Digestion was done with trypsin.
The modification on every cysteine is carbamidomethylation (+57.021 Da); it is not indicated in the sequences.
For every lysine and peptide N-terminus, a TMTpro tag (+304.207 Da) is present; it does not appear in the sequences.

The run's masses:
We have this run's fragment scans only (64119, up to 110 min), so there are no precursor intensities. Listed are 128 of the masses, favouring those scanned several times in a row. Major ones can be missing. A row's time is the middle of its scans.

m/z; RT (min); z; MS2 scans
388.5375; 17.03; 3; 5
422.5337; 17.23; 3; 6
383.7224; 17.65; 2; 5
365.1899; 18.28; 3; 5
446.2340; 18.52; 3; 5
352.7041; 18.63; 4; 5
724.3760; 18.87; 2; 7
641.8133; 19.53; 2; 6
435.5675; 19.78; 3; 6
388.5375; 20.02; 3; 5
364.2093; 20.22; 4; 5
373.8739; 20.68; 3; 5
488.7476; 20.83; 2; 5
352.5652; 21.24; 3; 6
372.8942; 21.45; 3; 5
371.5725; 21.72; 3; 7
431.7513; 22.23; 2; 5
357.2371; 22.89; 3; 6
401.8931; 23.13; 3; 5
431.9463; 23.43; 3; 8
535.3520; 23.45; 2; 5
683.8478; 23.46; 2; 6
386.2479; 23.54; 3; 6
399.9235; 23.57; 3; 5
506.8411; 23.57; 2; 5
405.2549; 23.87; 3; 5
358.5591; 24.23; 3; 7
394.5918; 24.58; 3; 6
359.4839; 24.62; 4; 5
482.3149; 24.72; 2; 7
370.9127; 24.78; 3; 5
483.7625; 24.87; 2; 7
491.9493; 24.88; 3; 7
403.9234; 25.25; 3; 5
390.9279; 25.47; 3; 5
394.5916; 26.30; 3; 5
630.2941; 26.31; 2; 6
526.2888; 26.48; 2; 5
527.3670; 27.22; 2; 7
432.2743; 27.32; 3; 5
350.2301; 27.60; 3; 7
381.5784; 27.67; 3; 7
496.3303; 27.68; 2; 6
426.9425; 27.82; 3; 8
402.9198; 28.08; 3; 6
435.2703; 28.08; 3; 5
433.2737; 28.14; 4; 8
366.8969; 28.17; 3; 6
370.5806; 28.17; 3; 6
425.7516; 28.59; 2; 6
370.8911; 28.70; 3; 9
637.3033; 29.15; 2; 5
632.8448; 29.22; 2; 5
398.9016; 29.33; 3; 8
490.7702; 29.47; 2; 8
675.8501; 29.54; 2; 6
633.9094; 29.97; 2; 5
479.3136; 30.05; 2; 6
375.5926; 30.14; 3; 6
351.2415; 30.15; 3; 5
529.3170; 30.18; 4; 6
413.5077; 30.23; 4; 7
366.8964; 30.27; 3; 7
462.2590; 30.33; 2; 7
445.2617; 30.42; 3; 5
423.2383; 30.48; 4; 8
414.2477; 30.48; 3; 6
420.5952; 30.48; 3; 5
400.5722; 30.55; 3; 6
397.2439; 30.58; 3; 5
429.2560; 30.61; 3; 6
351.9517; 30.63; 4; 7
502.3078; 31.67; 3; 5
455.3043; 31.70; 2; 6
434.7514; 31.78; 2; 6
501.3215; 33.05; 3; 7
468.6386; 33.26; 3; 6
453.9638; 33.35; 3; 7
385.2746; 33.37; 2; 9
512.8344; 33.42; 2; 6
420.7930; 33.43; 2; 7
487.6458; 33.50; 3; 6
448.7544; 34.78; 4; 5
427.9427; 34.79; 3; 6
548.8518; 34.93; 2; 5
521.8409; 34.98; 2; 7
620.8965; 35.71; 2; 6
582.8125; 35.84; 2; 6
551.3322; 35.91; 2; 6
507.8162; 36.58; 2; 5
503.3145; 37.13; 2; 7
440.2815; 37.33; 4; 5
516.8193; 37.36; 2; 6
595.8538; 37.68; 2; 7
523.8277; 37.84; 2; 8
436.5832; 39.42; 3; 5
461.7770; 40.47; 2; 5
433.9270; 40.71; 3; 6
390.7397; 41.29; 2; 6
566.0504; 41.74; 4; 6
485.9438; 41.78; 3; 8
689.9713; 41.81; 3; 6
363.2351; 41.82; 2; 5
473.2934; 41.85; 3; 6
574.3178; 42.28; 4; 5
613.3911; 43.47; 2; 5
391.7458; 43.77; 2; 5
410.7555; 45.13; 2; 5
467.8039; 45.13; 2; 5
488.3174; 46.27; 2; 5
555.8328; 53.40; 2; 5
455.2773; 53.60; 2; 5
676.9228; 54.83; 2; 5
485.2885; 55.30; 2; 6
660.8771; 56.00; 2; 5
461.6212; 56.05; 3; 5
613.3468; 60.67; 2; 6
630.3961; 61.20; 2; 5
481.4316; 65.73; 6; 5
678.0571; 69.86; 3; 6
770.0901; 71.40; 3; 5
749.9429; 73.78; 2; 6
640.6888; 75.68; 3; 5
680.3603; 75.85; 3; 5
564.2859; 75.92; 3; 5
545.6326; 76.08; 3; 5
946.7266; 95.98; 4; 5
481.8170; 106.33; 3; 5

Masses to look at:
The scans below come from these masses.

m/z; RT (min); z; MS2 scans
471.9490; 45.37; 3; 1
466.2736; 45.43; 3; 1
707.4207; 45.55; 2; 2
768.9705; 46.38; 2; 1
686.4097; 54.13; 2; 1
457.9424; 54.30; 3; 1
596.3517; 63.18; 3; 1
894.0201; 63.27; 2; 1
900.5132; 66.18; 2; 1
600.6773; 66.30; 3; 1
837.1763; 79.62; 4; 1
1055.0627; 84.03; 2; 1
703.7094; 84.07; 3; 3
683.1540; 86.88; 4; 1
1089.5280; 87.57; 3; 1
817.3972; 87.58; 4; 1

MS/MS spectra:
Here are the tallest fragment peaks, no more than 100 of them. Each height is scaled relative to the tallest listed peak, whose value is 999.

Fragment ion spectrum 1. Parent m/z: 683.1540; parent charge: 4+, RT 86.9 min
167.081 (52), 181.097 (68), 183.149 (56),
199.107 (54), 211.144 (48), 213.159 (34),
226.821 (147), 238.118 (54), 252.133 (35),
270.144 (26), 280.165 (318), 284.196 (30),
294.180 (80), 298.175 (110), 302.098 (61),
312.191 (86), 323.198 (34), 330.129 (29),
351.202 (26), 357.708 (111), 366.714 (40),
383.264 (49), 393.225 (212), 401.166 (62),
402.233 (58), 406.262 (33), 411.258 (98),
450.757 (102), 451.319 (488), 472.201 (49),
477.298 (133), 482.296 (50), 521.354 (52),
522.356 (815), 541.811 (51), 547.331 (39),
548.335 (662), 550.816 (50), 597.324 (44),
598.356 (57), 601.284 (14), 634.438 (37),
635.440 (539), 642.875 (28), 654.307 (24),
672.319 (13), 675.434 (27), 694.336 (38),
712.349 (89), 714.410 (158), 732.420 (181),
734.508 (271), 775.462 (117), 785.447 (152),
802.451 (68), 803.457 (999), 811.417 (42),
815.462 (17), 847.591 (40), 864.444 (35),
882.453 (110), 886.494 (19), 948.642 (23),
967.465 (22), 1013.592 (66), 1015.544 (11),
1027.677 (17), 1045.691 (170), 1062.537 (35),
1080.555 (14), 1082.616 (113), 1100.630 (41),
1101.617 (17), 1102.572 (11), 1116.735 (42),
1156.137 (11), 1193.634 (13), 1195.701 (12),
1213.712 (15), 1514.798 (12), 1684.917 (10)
Putative IDs:
- TAAPSAPLSIADDVAPTIVIAK | 99%
Peak labels:
- int PT-H2O, 181.097
- int PL-CO, 183.149
- int PT, 199.107
- int PL, 211.144
- int IV, 213.159
- int APT-H2O, 252.133
- int APT, 270.144
- int PLS-H2O, 280.165
- int VIA, 284.196
- int PTI-H2O, 294.180
- int PLS, 298.175
- int ADD, 302.098
- int PTI, 312.191
- int DDV, 330.129
- int ADDV, 401.166
- b1+, 406.262
- int PLSI, 411.258
- y1+, 451.319
- b2+, 477.298
- int PLSIA, 482.296
- y2+, 522.356
- b3+, 548.335
- int PLSIAD, 597.324
- y3+, 635.440
- b5-H2O+, 714.410
- b5+, 732.420
- y4+, 734.508
- a6+, 775.462
- b6-H2O+, 785.447
- b6+, 803.457
- y5+, 847.591
- y6+, 948.642
- b8+, 1013.592
- y7-H2O+, 1027.677
- y7+, 1045.691
- b9-H2O+, 1082.616
- b9+, 1100.630
- y8+, 1116.735
- b10-H2O+, 1195.701
- b10+, 1213.712
- b13+, 1514.798
- b15+, 1684.917

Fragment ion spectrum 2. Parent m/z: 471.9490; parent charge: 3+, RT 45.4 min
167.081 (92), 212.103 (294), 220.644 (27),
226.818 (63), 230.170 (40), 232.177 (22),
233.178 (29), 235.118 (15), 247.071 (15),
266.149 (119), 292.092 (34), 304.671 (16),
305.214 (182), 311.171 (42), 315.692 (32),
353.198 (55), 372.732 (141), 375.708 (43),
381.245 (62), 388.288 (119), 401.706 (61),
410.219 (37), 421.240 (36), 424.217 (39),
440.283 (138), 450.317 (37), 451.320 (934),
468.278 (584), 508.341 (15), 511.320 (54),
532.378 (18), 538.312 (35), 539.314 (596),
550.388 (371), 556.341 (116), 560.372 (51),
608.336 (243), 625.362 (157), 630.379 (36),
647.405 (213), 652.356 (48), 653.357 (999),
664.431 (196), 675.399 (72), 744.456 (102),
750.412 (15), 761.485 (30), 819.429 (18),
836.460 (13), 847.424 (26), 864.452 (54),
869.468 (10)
Putative IDs:
- YANPNVK | 99%
Peak labels:
- int NP, 212.103
- tag ion, 305.214
- int PNV, 311.171
- y4-NH3++, 372.732
- y4++, 381.245
- a1+, 440.283
- y1+, 451.320
- b1+, 468.278
- a2+, 511.320
- y2-H2O+, 532.378
- b2+, 539.314
- y2+, 550.388
- a3+, 625.362
- y3-NH3+, 647.405
- b3+, 653.357
- y3+, 664.431
- y4-NH3+, 744.456
- b4+, 750.412
- y4+, 761.485
- a5+, 836.460
- b5-NH3+, 847.424
- b5+, 864.452

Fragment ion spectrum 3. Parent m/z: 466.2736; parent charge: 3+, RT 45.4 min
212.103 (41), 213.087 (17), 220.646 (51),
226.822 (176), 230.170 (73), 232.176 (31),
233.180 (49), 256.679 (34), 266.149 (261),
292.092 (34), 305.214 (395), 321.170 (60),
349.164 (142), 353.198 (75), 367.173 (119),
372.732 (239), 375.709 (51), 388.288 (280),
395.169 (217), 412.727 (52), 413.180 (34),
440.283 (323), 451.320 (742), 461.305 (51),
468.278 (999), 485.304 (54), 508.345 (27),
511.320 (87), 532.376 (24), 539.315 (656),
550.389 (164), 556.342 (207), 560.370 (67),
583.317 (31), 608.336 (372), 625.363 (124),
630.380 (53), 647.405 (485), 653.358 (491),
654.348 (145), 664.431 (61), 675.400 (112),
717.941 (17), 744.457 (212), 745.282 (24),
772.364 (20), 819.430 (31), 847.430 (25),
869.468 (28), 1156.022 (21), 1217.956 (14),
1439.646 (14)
Relative to scan 2, this peptide measures about 17.03 Da lighter. Recurring here: scan 2's b1+, b2+, b3+, y1+ and y2+. Moved by the same mass, divided by the ion's charge: that scan's b5+ to 847.430, y3+ to 647.405, y4+ to 744.457, y4++ to 372.732.
Putative IDs:
- YANPN(-nh3)VK | 75%
Peak labels:
- int NP, 212.103
- tag ion, 305.214
- y4++, 372.732
- a1+, 440.283
- y1+, 451.320
- b1+, 468.278
- a2+, 511.320
- y2-H2O+, 532.376
- b2+, 539.315
- y2+, 550.389
- a3+, 625.363
- y3-NH3+, 630.380
- y3+, 647.405
- b3+, 653.358
- y4+, 744.457
- a5+, 819.430
- b5+, 847.430

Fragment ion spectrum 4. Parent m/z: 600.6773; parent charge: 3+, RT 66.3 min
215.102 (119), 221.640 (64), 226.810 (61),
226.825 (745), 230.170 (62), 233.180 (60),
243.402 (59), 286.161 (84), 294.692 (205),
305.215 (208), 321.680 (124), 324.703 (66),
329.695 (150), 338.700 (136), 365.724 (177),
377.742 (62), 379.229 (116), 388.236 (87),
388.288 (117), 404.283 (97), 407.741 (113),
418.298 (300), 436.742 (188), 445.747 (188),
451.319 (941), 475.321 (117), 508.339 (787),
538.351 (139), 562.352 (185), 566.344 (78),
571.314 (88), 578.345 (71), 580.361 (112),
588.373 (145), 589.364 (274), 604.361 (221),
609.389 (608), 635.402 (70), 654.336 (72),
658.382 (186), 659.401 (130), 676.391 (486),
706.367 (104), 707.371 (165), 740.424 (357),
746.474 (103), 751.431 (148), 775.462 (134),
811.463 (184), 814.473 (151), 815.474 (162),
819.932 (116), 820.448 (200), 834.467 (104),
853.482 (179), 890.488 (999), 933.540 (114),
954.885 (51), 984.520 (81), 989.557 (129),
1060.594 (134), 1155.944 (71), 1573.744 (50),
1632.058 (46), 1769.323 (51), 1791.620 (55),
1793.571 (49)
Putative IDs:
- LGNSVDVAMTGK | 99%
Peak labels:
- int VD, 215.102
- tag ion, 305.215
- b1+, 418.298
- y1+, 451.319
- b2+, 475.321
- y2+, 508.339
- b3+, 589.364
- y3+, 609.389
- b4-H2O+, 658.382
- b4+, 676.391
- y4+, 740.424
- b5+, 775.462
- y5+, 811.463
- b6+, 890.488
- b7+, 989.557
- b8+, 1060.594

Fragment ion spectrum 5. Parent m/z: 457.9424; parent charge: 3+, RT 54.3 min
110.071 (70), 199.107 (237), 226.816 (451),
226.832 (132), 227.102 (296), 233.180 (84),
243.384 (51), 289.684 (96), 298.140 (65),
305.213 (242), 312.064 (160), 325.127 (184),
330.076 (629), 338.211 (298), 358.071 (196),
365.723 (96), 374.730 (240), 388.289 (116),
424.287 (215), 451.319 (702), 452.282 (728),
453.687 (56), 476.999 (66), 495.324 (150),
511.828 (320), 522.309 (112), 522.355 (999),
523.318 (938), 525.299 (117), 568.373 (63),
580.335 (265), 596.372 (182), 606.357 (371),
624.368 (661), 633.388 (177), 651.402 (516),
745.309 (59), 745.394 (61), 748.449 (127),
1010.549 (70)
Putative IDs:
- FATPEAK | 99%
Peak labels:
- int TP, 199.107
- int PE, 227.102
- int PEA, 298.140
- tag ion, 305.213
- y4-H2O++, 365.723
- y4++, 374.730
- a1+, 424.287
- y1+, 451.319
- b1+, 452.282
- a2+, 495.324
- y2+, 522.355
- b2+, 523.318
- a3+, 596.372
- b3-H2O+, 606.357
- b3+, 624.368
- y3-H2O+, 633.388
- y3+, 651.402
- y4+, 748.449

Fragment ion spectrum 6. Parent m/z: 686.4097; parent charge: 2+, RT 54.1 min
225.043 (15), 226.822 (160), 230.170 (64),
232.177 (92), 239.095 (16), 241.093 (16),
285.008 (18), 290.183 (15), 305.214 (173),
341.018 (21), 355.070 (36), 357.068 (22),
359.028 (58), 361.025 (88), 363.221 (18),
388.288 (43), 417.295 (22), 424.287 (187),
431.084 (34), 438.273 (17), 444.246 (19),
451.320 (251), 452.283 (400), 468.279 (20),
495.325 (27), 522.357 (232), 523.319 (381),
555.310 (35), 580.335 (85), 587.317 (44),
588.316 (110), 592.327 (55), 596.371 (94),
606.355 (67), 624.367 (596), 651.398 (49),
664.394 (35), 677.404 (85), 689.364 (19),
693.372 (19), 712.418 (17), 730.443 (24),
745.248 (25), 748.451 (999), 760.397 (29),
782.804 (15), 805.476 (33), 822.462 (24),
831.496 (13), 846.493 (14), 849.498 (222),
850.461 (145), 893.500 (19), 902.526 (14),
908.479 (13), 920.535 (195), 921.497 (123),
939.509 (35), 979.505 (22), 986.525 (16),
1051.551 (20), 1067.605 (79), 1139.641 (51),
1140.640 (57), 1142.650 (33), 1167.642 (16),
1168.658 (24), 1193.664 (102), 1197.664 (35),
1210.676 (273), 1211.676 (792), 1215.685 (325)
Same neutral mass as scan 5, in a different charge state and at about the same time. Shared peaks include scan 5's b1+, b2+, b3+, y1+, y2+, y3+ and y4+.
Putative IDs:
- FATPEAK | 99%
Peak labels:
- tag ion, 305.214
- a1+, 424.287
- y1+, 451.320
- b1+, 452.283
- a2+, 495.325
- y2+, 522.357
- b2+, 523.319
- a3+, 596.371
- b3-H2O+, 606.355
- b3+, 624.367
- y3+, 651.398
- prec-H2O++, 677.404
- y4-H2O+, 730.443
- y4+, 748.451
- a5+, 822.462
- y5-H2O+, 831.496
- y5+, 849.498
- b5+, 850.461
- a6+, 893.500
- y6-H2O+, 902.526
- y6+, 920.535
- b6+, 921.497

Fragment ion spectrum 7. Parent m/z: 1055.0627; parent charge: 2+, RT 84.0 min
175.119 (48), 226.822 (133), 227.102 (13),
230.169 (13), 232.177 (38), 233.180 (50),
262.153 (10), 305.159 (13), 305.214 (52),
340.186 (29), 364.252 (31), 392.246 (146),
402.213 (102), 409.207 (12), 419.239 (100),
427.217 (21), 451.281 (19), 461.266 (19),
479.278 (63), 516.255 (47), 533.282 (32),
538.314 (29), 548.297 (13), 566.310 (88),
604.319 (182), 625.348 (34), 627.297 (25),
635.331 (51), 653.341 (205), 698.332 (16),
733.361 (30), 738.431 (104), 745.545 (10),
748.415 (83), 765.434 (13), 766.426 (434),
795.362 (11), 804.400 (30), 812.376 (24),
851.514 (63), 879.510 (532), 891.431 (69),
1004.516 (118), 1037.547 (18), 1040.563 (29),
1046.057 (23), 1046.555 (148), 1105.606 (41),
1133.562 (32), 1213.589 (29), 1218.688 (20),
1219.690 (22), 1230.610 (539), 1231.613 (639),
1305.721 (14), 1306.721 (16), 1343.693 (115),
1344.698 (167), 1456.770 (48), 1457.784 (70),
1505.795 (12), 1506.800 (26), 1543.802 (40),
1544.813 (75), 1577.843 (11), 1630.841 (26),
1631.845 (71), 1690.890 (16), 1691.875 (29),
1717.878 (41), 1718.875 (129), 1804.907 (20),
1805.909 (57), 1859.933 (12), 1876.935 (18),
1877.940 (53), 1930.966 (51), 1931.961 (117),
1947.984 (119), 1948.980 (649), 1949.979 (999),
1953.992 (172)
Putative IDs:
- SSSSLLPELSAEANPFR | 99%
Peak labels:
- y1+, 175.119
- int PE, 227.102
- y2-NH3+, 305.159
- tag ion, 305.214
- int LPE, 340.186
- a1+, 364.252
- b1+, 392.246
- y3-NH3+, 402.213
- y3+, 419.239
- int PELS, 427.217
- a2+, 451.281
- b2-H2O+, 461.266
- b2+, 479.278
- y4-NH3+, 516.255
- y4+, 533.282
- a3+, 538.314
- b3-H2O+, 548.297
- b3+, 566.310
- y5+, 604.319
- a4+, 625.348
- int PELSAE, 627.297
- b4-H2O+, 635.331
- b4+, 653.341
- y6+, 733.361
- a5+, 738.431
- b5-H2O+, 748.415
- b5+, 766.426
- y7+, 804.400
- a6+, 851.514
- b6+, 879.510
- y8+, 891.431
- y9+, 1004.516
- prec-H2O++, 1046.057
- prec-NH3++, 1046.555
- b8+, 1105.606
- y10+, 1133.562
- y11-NH3+, 1213.589
- b9+, 1218.688
- b9+ isotope, 1219.690
- y11+, 1230.610
- y11+ isotope, 1231.613
- b10+, 1305.721
- b10+ isotope, 1306.721
- y12+, 1343.693
- y12+ isotope, 1344.698
- y13+, 1456.770
- y13+ isotope, 1457.784
- b12+, 1505.795
- y14+, 1543.802
- y15+, 1630.841
- b14+, 1690.890
- y16+, 1717.878

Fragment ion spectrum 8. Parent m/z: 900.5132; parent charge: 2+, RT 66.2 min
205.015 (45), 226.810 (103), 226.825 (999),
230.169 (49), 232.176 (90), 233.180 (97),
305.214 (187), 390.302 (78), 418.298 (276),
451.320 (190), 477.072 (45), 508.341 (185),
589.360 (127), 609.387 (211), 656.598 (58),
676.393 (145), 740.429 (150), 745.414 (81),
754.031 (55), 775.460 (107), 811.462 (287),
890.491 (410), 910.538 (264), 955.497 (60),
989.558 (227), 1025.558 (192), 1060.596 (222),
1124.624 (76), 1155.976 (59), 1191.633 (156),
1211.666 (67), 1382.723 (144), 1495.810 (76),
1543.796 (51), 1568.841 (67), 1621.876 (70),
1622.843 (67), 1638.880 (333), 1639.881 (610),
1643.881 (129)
Same neutral mass as scan 4, in a different charge state and at about the same time. Shared peaks include scan 4's b6+, b7+, b8+, y1+, y2+, y3+, y4+ and y5+.
Putative IDs:
- LGNSVDVAMTGK | 99%
Peak labels:
- tag ion, 305.214
- a1+, 390.302
- b1+, 418.298
- y1+, 451.320
- y2+, 508.341
- b3+, 589.360
- y3+, 609.387
- b4+, 676.393
- y4+, 740.429
- b5+, 775.460
- y5+, 811.462
- b6+, 890.491
- y6+, 910.538
- b7+, 989.558
- y7+, 1025.558
- b8+, 1060.596
- y8+, 1124.624
- b9+, 1191.633
- y9+, 1211.666
- y11+, 1382.723

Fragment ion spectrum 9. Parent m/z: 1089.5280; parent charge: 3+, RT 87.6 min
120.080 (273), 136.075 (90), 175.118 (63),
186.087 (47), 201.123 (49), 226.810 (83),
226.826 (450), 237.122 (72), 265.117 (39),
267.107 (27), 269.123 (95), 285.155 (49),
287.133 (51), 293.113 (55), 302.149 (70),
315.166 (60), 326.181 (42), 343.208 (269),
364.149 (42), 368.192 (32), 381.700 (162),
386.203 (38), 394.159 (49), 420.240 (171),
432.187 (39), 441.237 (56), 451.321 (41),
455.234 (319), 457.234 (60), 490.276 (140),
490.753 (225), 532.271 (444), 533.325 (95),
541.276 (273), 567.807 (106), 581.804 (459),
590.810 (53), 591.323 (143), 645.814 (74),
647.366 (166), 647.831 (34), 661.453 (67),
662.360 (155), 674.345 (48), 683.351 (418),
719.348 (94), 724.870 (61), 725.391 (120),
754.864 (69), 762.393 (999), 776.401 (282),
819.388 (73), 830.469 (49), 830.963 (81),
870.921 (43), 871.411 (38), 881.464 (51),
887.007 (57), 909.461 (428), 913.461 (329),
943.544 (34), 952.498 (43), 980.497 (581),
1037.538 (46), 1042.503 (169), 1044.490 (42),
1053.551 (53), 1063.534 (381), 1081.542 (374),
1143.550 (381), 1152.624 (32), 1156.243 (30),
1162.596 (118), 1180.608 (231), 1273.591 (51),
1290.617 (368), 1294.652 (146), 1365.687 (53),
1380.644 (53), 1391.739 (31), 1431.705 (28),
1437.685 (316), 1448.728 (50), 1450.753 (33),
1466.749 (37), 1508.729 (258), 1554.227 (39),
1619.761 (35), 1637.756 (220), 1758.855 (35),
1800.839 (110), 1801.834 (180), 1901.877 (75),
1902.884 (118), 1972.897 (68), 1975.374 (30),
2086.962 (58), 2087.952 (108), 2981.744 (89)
Putative IDs:
- DLNDFATVNATYEAFFTEHNATFPAR | 99%
Peak labels:
- immonium F, 120.080
- immonium Y, 136.075
- y1+, 175.118
- int NA, 186.087
- int TV, 201.123
- int TY-CO, 237.122
- int TY, 265.117
- int EH, 267.107
- int NAT-H2O, 269.123
- int VNA, 285.155
- int NAT, 287.133
- int YE, 293.113
- int TVN, 315.166
- y3-NH3+, 326.181
- y3+, 343.208
- int YEA, 364.149
- int ATVN, 386.203
- int TYE, 394.159
- b1+, 420.240
- y8++, 457.234
- y4+, 490.276
- b2+, 533.325
- y5+, 591.323
- y11++, 645.814
- b3+, 647.366
- y6+, 662.360
- y12++, 719.348
- y13++, 754.864
- b4+, 762.393
- y7+, 776.401
- y14++, 819.388
- a5+, 881.464
- b5+, 909.461
- y8+, 913.461
- a6+, 952.498
- b6+, 980.497
- y9+, 1042.503
- a7+, 1053.551
- b7-H2O+, 1063.534
- b7+, 1081.542
- y10+, 1143.550
- a8+, 1152.624
- b8-H2O+, 1162.596
- b8+, 1180.608
- y11-NH3+, 1273.591
- y11+, 1290.617
- b9+, 1294.652
- b10+, 1365.687
- b22-NH3++, 1380.644
- y12+, 1437.685
- b11-H2O+, 1448.728
- b11+, 1466.749
- y13+, 1508.729
- y14-H2O+, 1619.761
- y14+, 1637.756
- b13+, 1758.855
- y15+, 1800.839
- y15+ isotope, 1801.834
- y16+, 1901.877
- y16+ isotope, 1902.884
- y17+, 1972.897
- y18+, 2086.962
- y18+ isotope, 2087.952

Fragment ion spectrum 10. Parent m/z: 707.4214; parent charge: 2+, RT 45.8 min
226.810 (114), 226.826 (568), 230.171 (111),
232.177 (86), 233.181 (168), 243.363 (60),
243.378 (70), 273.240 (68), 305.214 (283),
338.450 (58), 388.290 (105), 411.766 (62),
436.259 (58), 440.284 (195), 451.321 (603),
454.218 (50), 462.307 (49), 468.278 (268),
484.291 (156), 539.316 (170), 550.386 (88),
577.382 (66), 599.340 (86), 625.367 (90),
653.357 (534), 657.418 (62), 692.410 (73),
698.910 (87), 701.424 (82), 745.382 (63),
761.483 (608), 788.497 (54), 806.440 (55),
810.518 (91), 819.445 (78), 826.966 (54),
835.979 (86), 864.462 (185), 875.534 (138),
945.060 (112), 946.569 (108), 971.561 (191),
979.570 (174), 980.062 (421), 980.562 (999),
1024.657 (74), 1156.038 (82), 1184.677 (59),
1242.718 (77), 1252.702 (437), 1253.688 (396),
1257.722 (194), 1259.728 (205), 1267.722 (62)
Same neutral mass as scan 2, in a different charge state and at about the same time. Recurring here: scan 2's b1+, b2+, b3+, b5+, y1+, y2+ and y4+.
Putative IDs:
- YANPNVK | 99%
Peak labels:
- tag ion, 305.214
- a1+, 440.284
- y1+, 451.321
- b1+, 468.278
- b2+, 539.316
- y2+, 550.386
- a3+, 625.367
- b3+, 653.357
- prec-NH3++, 698.910
- y4+, 761.483
- b5+, 864.462
- y5+, 875.534
- y6+, 946.569

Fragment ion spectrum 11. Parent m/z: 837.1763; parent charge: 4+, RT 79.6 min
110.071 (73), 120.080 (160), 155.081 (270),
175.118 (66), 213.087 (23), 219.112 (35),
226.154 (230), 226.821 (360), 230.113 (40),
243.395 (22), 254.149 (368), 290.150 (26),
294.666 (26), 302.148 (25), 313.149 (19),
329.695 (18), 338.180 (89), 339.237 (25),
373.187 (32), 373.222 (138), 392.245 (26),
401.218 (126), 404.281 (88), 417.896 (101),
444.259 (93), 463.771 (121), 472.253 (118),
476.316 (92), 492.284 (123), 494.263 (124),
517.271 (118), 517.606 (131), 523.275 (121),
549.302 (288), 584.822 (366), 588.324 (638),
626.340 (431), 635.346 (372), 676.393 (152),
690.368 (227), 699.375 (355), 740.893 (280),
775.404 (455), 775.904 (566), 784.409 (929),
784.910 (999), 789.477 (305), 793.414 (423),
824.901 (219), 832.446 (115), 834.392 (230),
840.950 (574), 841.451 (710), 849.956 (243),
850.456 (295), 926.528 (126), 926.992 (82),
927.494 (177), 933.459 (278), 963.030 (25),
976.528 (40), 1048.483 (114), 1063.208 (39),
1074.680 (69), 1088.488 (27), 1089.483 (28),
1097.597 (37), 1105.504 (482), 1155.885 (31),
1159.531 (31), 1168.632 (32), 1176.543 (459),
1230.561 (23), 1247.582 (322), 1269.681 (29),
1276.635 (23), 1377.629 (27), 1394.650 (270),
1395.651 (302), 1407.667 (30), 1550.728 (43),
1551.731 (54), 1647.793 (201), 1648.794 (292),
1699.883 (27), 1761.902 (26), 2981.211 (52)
Putative IDs:
- VQSGIHGNATQTSIPGVFAAGDVMDHIYR | 99%
Peak labels:
- immonium H, 110.071
- immonium F, 120.080
- int PG, 155.081
- y1+, 175.118
- int FA, 219.112
- int TQ, 230.113
- int PGV, 254.149
- int FAA, 290.150
- y4++, 294.666
- y2+, 338.180
- int PGVF, 401.218
- b1+, 404.281
- b6++, 463.771
- int PGVFA, 472.253
- b7++, 492.284
- b8++, 549.302
- b9++, 584.822
- y4+, 588.324
- b10-H2O++, 626.340
- b10++, 635.346
- b4+, 676.393
- b11-H2O++, 690.368
- b11++, 699.375
- b12-H2O++, 740.893
- b13-H2O++, 784.409
- b13-H2O++ isotope, 784.910
- b5+, 789.477
- b13++, 793.414
- y6+, 834.392
- b14-H2O++, 840.950
- b14-NH3++, 841.451
- b14++, 849.956
- b14++ isotope, 850.456
- b6+, 926.528
- b16++, 926.992
- b16++ isotope, 927.494
- y7+, 933.459
- b17++, 976.528
- y8+, 1048.483
- y9-NH3+, 1088.488
- y9-NH3+ isotope, 1089.483
- b8+, 1097.597
- y9+, 1105.504
- b9+, 1168.632
- y10+, 1176.543
- y11-NH3+, 1230.561
- y11+, 1247.582
- b10+, 1269.681
- y12-NH3+, 1377.629
- y12+, 1394.650
- y12+ isotope, 1395.651
- y27++, 1407.667
- y14+, 1550.728
- y14+ isotope, 1551.731
- y15+, 1647.793
- y15+ isotope, 1648.794

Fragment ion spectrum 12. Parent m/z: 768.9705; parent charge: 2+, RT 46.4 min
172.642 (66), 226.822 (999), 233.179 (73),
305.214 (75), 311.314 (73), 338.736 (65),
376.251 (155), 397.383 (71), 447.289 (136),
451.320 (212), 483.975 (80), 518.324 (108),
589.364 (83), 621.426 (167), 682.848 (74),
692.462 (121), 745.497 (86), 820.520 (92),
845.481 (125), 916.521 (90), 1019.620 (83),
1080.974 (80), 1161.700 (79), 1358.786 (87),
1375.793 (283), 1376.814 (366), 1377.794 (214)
Putative IDs:
- AAAAQQAGLK | 99%
Peak labels:
- tag ion, 305.214
- b1+, 376.251
- b2+, 447.289
- y1+, 451.320
- b3+, 518.324
- b4+, 589.364
- y3+, 621.426
- y4+, 692.462
- y5+, 820.520
- b6+, 845.481
- b7+, 916.521
- y7+, 1019.620
- y9+, 1161.700

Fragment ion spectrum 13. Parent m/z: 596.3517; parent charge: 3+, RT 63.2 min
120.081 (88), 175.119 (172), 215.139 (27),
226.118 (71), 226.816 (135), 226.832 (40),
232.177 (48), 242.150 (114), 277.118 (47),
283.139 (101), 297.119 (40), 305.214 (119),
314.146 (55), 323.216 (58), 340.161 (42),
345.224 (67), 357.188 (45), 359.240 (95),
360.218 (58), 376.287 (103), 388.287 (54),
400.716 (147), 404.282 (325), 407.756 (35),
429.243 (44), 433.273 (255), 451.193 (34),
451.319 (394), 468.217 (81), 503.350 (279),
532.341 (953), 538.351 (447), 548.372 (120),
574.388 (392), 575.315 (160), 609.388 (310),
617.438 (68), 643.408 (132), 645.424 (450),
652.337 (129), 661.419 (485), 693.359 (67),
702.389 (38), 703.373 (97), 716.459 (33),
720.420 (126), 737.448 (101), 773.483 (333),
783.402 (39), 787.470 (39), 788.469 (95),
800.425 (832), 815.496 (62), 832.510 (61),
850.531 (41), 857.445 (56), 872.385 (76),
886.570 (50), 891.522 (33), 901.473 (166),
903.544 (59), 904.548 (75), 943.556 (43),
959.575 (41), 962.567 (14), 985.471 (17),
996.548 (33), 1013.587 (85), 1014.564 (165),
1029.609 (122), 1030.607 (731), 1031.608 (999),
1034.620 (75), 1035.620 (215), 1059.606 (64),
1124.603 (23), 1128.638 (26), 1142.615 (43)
Putative IDs:
- GAVIQLTPQTEAVR | 99%
Peak labels:
- y1+, 175.119
- tag ion, 305.214
- y3+, 345.224
- y7++, 400.716
- b2+, 433.273
- b3+, 532.341
- y5+, 575.315
- b4+, 645.424
- y6+, 703.373
- b5+, 773.483
- y7-NH3+, 783.402
- y7+, 800.425
- b6+, 886.570
- y8+, 901.473
- y9-H2O+, 996.548
- y9+, 1014.564
- y10-H2O+, 1124.603
- y10+, 1142.615
Probably co-isolated: VVASPGQGQQFEIQASK (4+, m/z 596.34): y1+ 451.319, b2+ 503.350, y2+ 538.351, b3+ 574.388, y3+ 609.388, b4+ 661.419, y4+ 737.448, b6+ 815.496, y5+ 850.531, b7+ 943.556, b9+ 1128.638

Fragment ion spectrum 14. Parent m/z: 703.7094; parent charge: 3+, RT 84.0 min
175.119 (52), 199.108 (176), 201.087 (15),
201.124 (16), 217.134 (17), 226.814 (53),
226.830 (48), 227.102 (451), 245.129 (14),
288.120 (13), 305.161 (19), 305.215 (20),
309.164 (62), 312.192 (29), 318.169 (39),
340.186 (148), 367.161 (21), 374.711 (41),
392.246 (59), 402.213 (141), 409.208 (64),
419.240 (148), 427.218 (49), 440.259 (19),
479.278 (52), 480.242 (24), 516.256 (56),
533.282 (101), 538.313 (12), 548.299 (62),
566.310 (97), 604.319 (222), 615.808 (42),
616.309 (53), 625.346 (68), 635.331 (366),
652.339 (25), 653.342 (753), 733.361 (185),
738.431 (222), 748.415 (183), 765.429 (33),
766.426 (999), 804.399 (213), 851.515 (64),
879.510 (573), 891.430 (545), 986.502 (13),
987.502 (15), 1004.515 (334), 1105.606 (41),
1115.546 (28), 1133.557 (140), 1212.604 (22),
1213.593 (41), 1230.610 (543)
The same neutral mass as scan 7, at another charge and at about the same time. The peaks in common include that scan's y4+, y5+, y6+, y7+, y8+, y9+, y10+ and y11+.
Putative IDs:
- SSSSLLPELSAEANPFR | 99%
Peak labels:
- y1+, 175.119
- int PE-CO, 199.108
- int AE, 201.087
- int SL, 201.124
- int PF-CO, 217.134
- int PE, 227.102
- int PF, 245.129
- int SAE, 288.120
- y2-NH3+, 305.161
- tag ion, 305.215
- int LPE, 340.186
- b1+, 392.246
- y3-NH3+, 402.213
- y3+, 419.240
- int PELS, 427.218
- b2+, 479.278
- y4-NH3+, 516.256
- y4+, 533.282
- a3+, 538.313
- b3-H2O+, 548.299
- b3+, 566.310
- y5+, 604.319
- y11++, 615.808
- y11++ isotope, 616.309
- a4+, 625.346
- b4-H2O+, 635.331
- b4+, 653.342
- y6+, 733.361
- a5+, 738.431
- b5-H2O+, 748.415
- b5+, 766.426
- y7+, 804.399
- a6+, 851.515
- b6+, 879.510
- y8+, 891.430
- y9-H2O+, 986.502
- y9-H2O+ isotope, 987.502
- y9+, 1004.515
- b8+, 1105.606
- y10-H2O+, 1115.546
- y10+, 1133.557
- y11-H2O+, 1212.604
- y11-NH3+, 1213.593
- y11+, 1230.610

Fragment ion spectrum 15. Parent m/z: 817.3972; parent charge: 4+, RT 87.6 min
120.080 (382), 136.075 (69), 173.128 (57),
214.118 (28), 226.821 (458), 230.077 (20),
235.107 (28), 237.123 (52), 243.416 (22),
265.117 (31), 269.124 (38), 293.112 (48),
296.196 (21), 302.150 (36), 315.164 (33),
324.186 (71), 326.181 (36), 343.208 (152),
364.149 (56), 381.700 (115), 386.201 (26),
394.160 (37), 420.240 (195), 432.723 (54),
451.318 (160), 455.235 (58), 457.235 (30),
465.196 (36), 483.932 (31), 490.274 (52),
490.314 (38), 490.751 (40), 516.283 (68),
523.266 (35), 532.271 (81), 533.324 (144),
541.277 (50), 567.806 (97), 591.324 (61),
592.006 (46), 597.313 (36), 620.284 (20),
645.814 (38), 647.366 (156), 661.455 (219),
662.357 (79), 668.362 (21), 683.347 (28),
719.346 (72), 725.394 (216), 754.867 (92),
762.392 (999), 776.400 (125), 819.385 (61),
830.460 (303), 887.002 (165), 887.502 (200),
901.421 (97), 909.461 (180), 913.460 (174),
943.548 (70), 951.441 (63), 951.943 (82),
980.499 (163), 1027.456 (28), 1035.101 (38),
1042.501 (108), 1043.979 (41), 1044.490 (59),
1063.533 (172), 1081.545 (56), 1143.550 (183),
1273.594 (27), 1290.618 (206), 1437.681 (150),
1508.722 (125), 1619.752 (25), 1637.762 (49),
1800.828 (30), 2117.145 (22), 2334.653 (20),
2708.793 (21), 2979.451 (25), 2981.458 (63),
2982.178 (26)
The same neutral mass as scan 9, in a different charge state and at about the same time. Recurring here: scan 9's y11++, y12+, y12++, y13+, y13++, y14+, y14++ and y15+.
Putative IDs:
- DLNDFATVNATYEAFFTEHNATFPAR | 99%
Peak labels:
- immonium F, 120.080
- immonium Y, 136.075
- int VN, 214.118
- int ND, 230.077
- int TY-CO, 237.123
- int TY, 265.117
- int YE, 293.112
- int TVN, 315.164
- y3-NH3+, 326.181
- y3+, 343.208
- int YEA, 364.149
- int ATVN, 386.201
- int TYE, 394.160
- b1+, 420.240
- y8++, 457.235
- int ATYE, 465.196
- y4+, 490.274
- b2+, 533.324
- y5+, 591.324
- y11++, 645.814
- b3+, 647.366
- y6+, 662.357
- y12++, 719.346
- y13++, 754.867
- b4+, 762.392
- y7+, 776.400
- y14++, 819.385
- b5+, 909.461
- y8+, 913.460
- y16++, 951.441
- y16++ isotope, 951.943
- b6+, 980.499
- y9+, 1042.501
- y18++, 1043.979
- y18++ isotope, 1044.490
- b7-H2O+, 1063.533
- b7+, 1081.545
- y10+, 1143.550
- y11-NH3+, 1273.594
- y11+, 1290.618
- y12+, 1437.681
- y13+, 1508.722
- y14-H2O+, 1619.752
- y14+, 1637.762
- y15+, 1800.828

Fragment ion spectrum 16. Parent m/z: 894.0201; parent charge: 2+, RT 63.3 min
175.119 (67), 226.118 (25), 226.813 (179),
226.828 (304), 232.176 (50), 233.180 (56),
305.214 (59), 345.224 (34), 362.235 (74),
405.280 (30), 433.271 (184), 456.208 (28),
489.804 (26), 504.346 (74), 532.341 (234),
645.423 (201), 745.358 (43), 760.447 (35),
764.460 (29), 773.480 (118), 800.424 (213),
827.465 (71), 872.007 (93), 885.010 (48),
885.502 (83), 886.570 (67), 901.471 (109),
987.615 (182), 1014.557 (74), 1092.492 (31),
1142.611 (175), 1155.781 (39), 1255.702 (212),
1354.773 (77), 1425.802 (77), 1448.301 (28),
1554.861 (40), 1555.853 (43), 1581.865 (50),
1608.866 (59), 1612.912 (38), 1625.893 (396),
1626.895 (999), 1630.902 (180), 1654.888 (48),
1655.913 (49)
Same neutral mass as scan 13, in a different charge state and at about the same time. The peaks in common include scan 13's b5+, b6+, y1+, y3+, y7+, y8+, y9+ and y10+.
Putative IDs:
- GAVIQLTPQTEAVR | 99%
Peak labels:
- y1+, 175.119
- int PQ, 226.118
- tag ion, 305.214
- y3+, 345.224
- b1+, 362.235
- a2+, 405.280
- b2+, 433.271
- int PQTE, 456.208
- a3+, 504.346
- b3+, 532.341
- b4+, 645.423
- b5+, 773.480
- y7+, 800.424
- prec-H2O++, 885.010
- prec-NH3++, 885.502
- b6+, 886.570
- y8+, 901.471
- b7+, 987.615
- y9+, 1014.557
- y10+, 1142.611
- y11+, 1255.702
- y12+, 1354.773
- y13+, 1425.802
- b13+, 1612.912

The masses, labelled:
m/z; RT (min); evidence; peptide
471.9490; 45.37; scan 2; YANPNVK
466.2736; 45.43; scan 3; YANPN(-nh3)VK (uncertain)
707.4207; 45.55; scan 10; YANPNVK
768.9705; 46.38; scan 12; AAAAQQAGLK
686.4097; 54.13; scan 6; FATPEAK
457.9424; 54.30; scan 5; FATPEAK
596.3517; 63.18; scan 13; GAVIQLTPQTEAVR
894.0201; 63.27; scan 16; GAVIQLTPQTEAVR
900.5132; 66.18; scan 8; LGNSVDVAMTGK
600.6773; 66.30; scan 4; LGNSVDVAMTGK
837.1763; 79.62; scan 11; VQSGIHGNATQTSIPGVFAAGDVMDHIYR
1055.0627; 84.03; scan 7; SSSSLLPELSAEANPFR
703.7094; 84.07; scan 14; SSSSLLPELSAEANPFR
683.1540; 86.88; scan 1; TAAPSAPLSIADDVAPTIVIAK
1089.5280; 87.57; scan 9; DLNDFATVNATYEAFFTEHNATFPAR
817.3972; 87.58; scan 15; DLNDFATVNATYEAFFTEHNATFPAR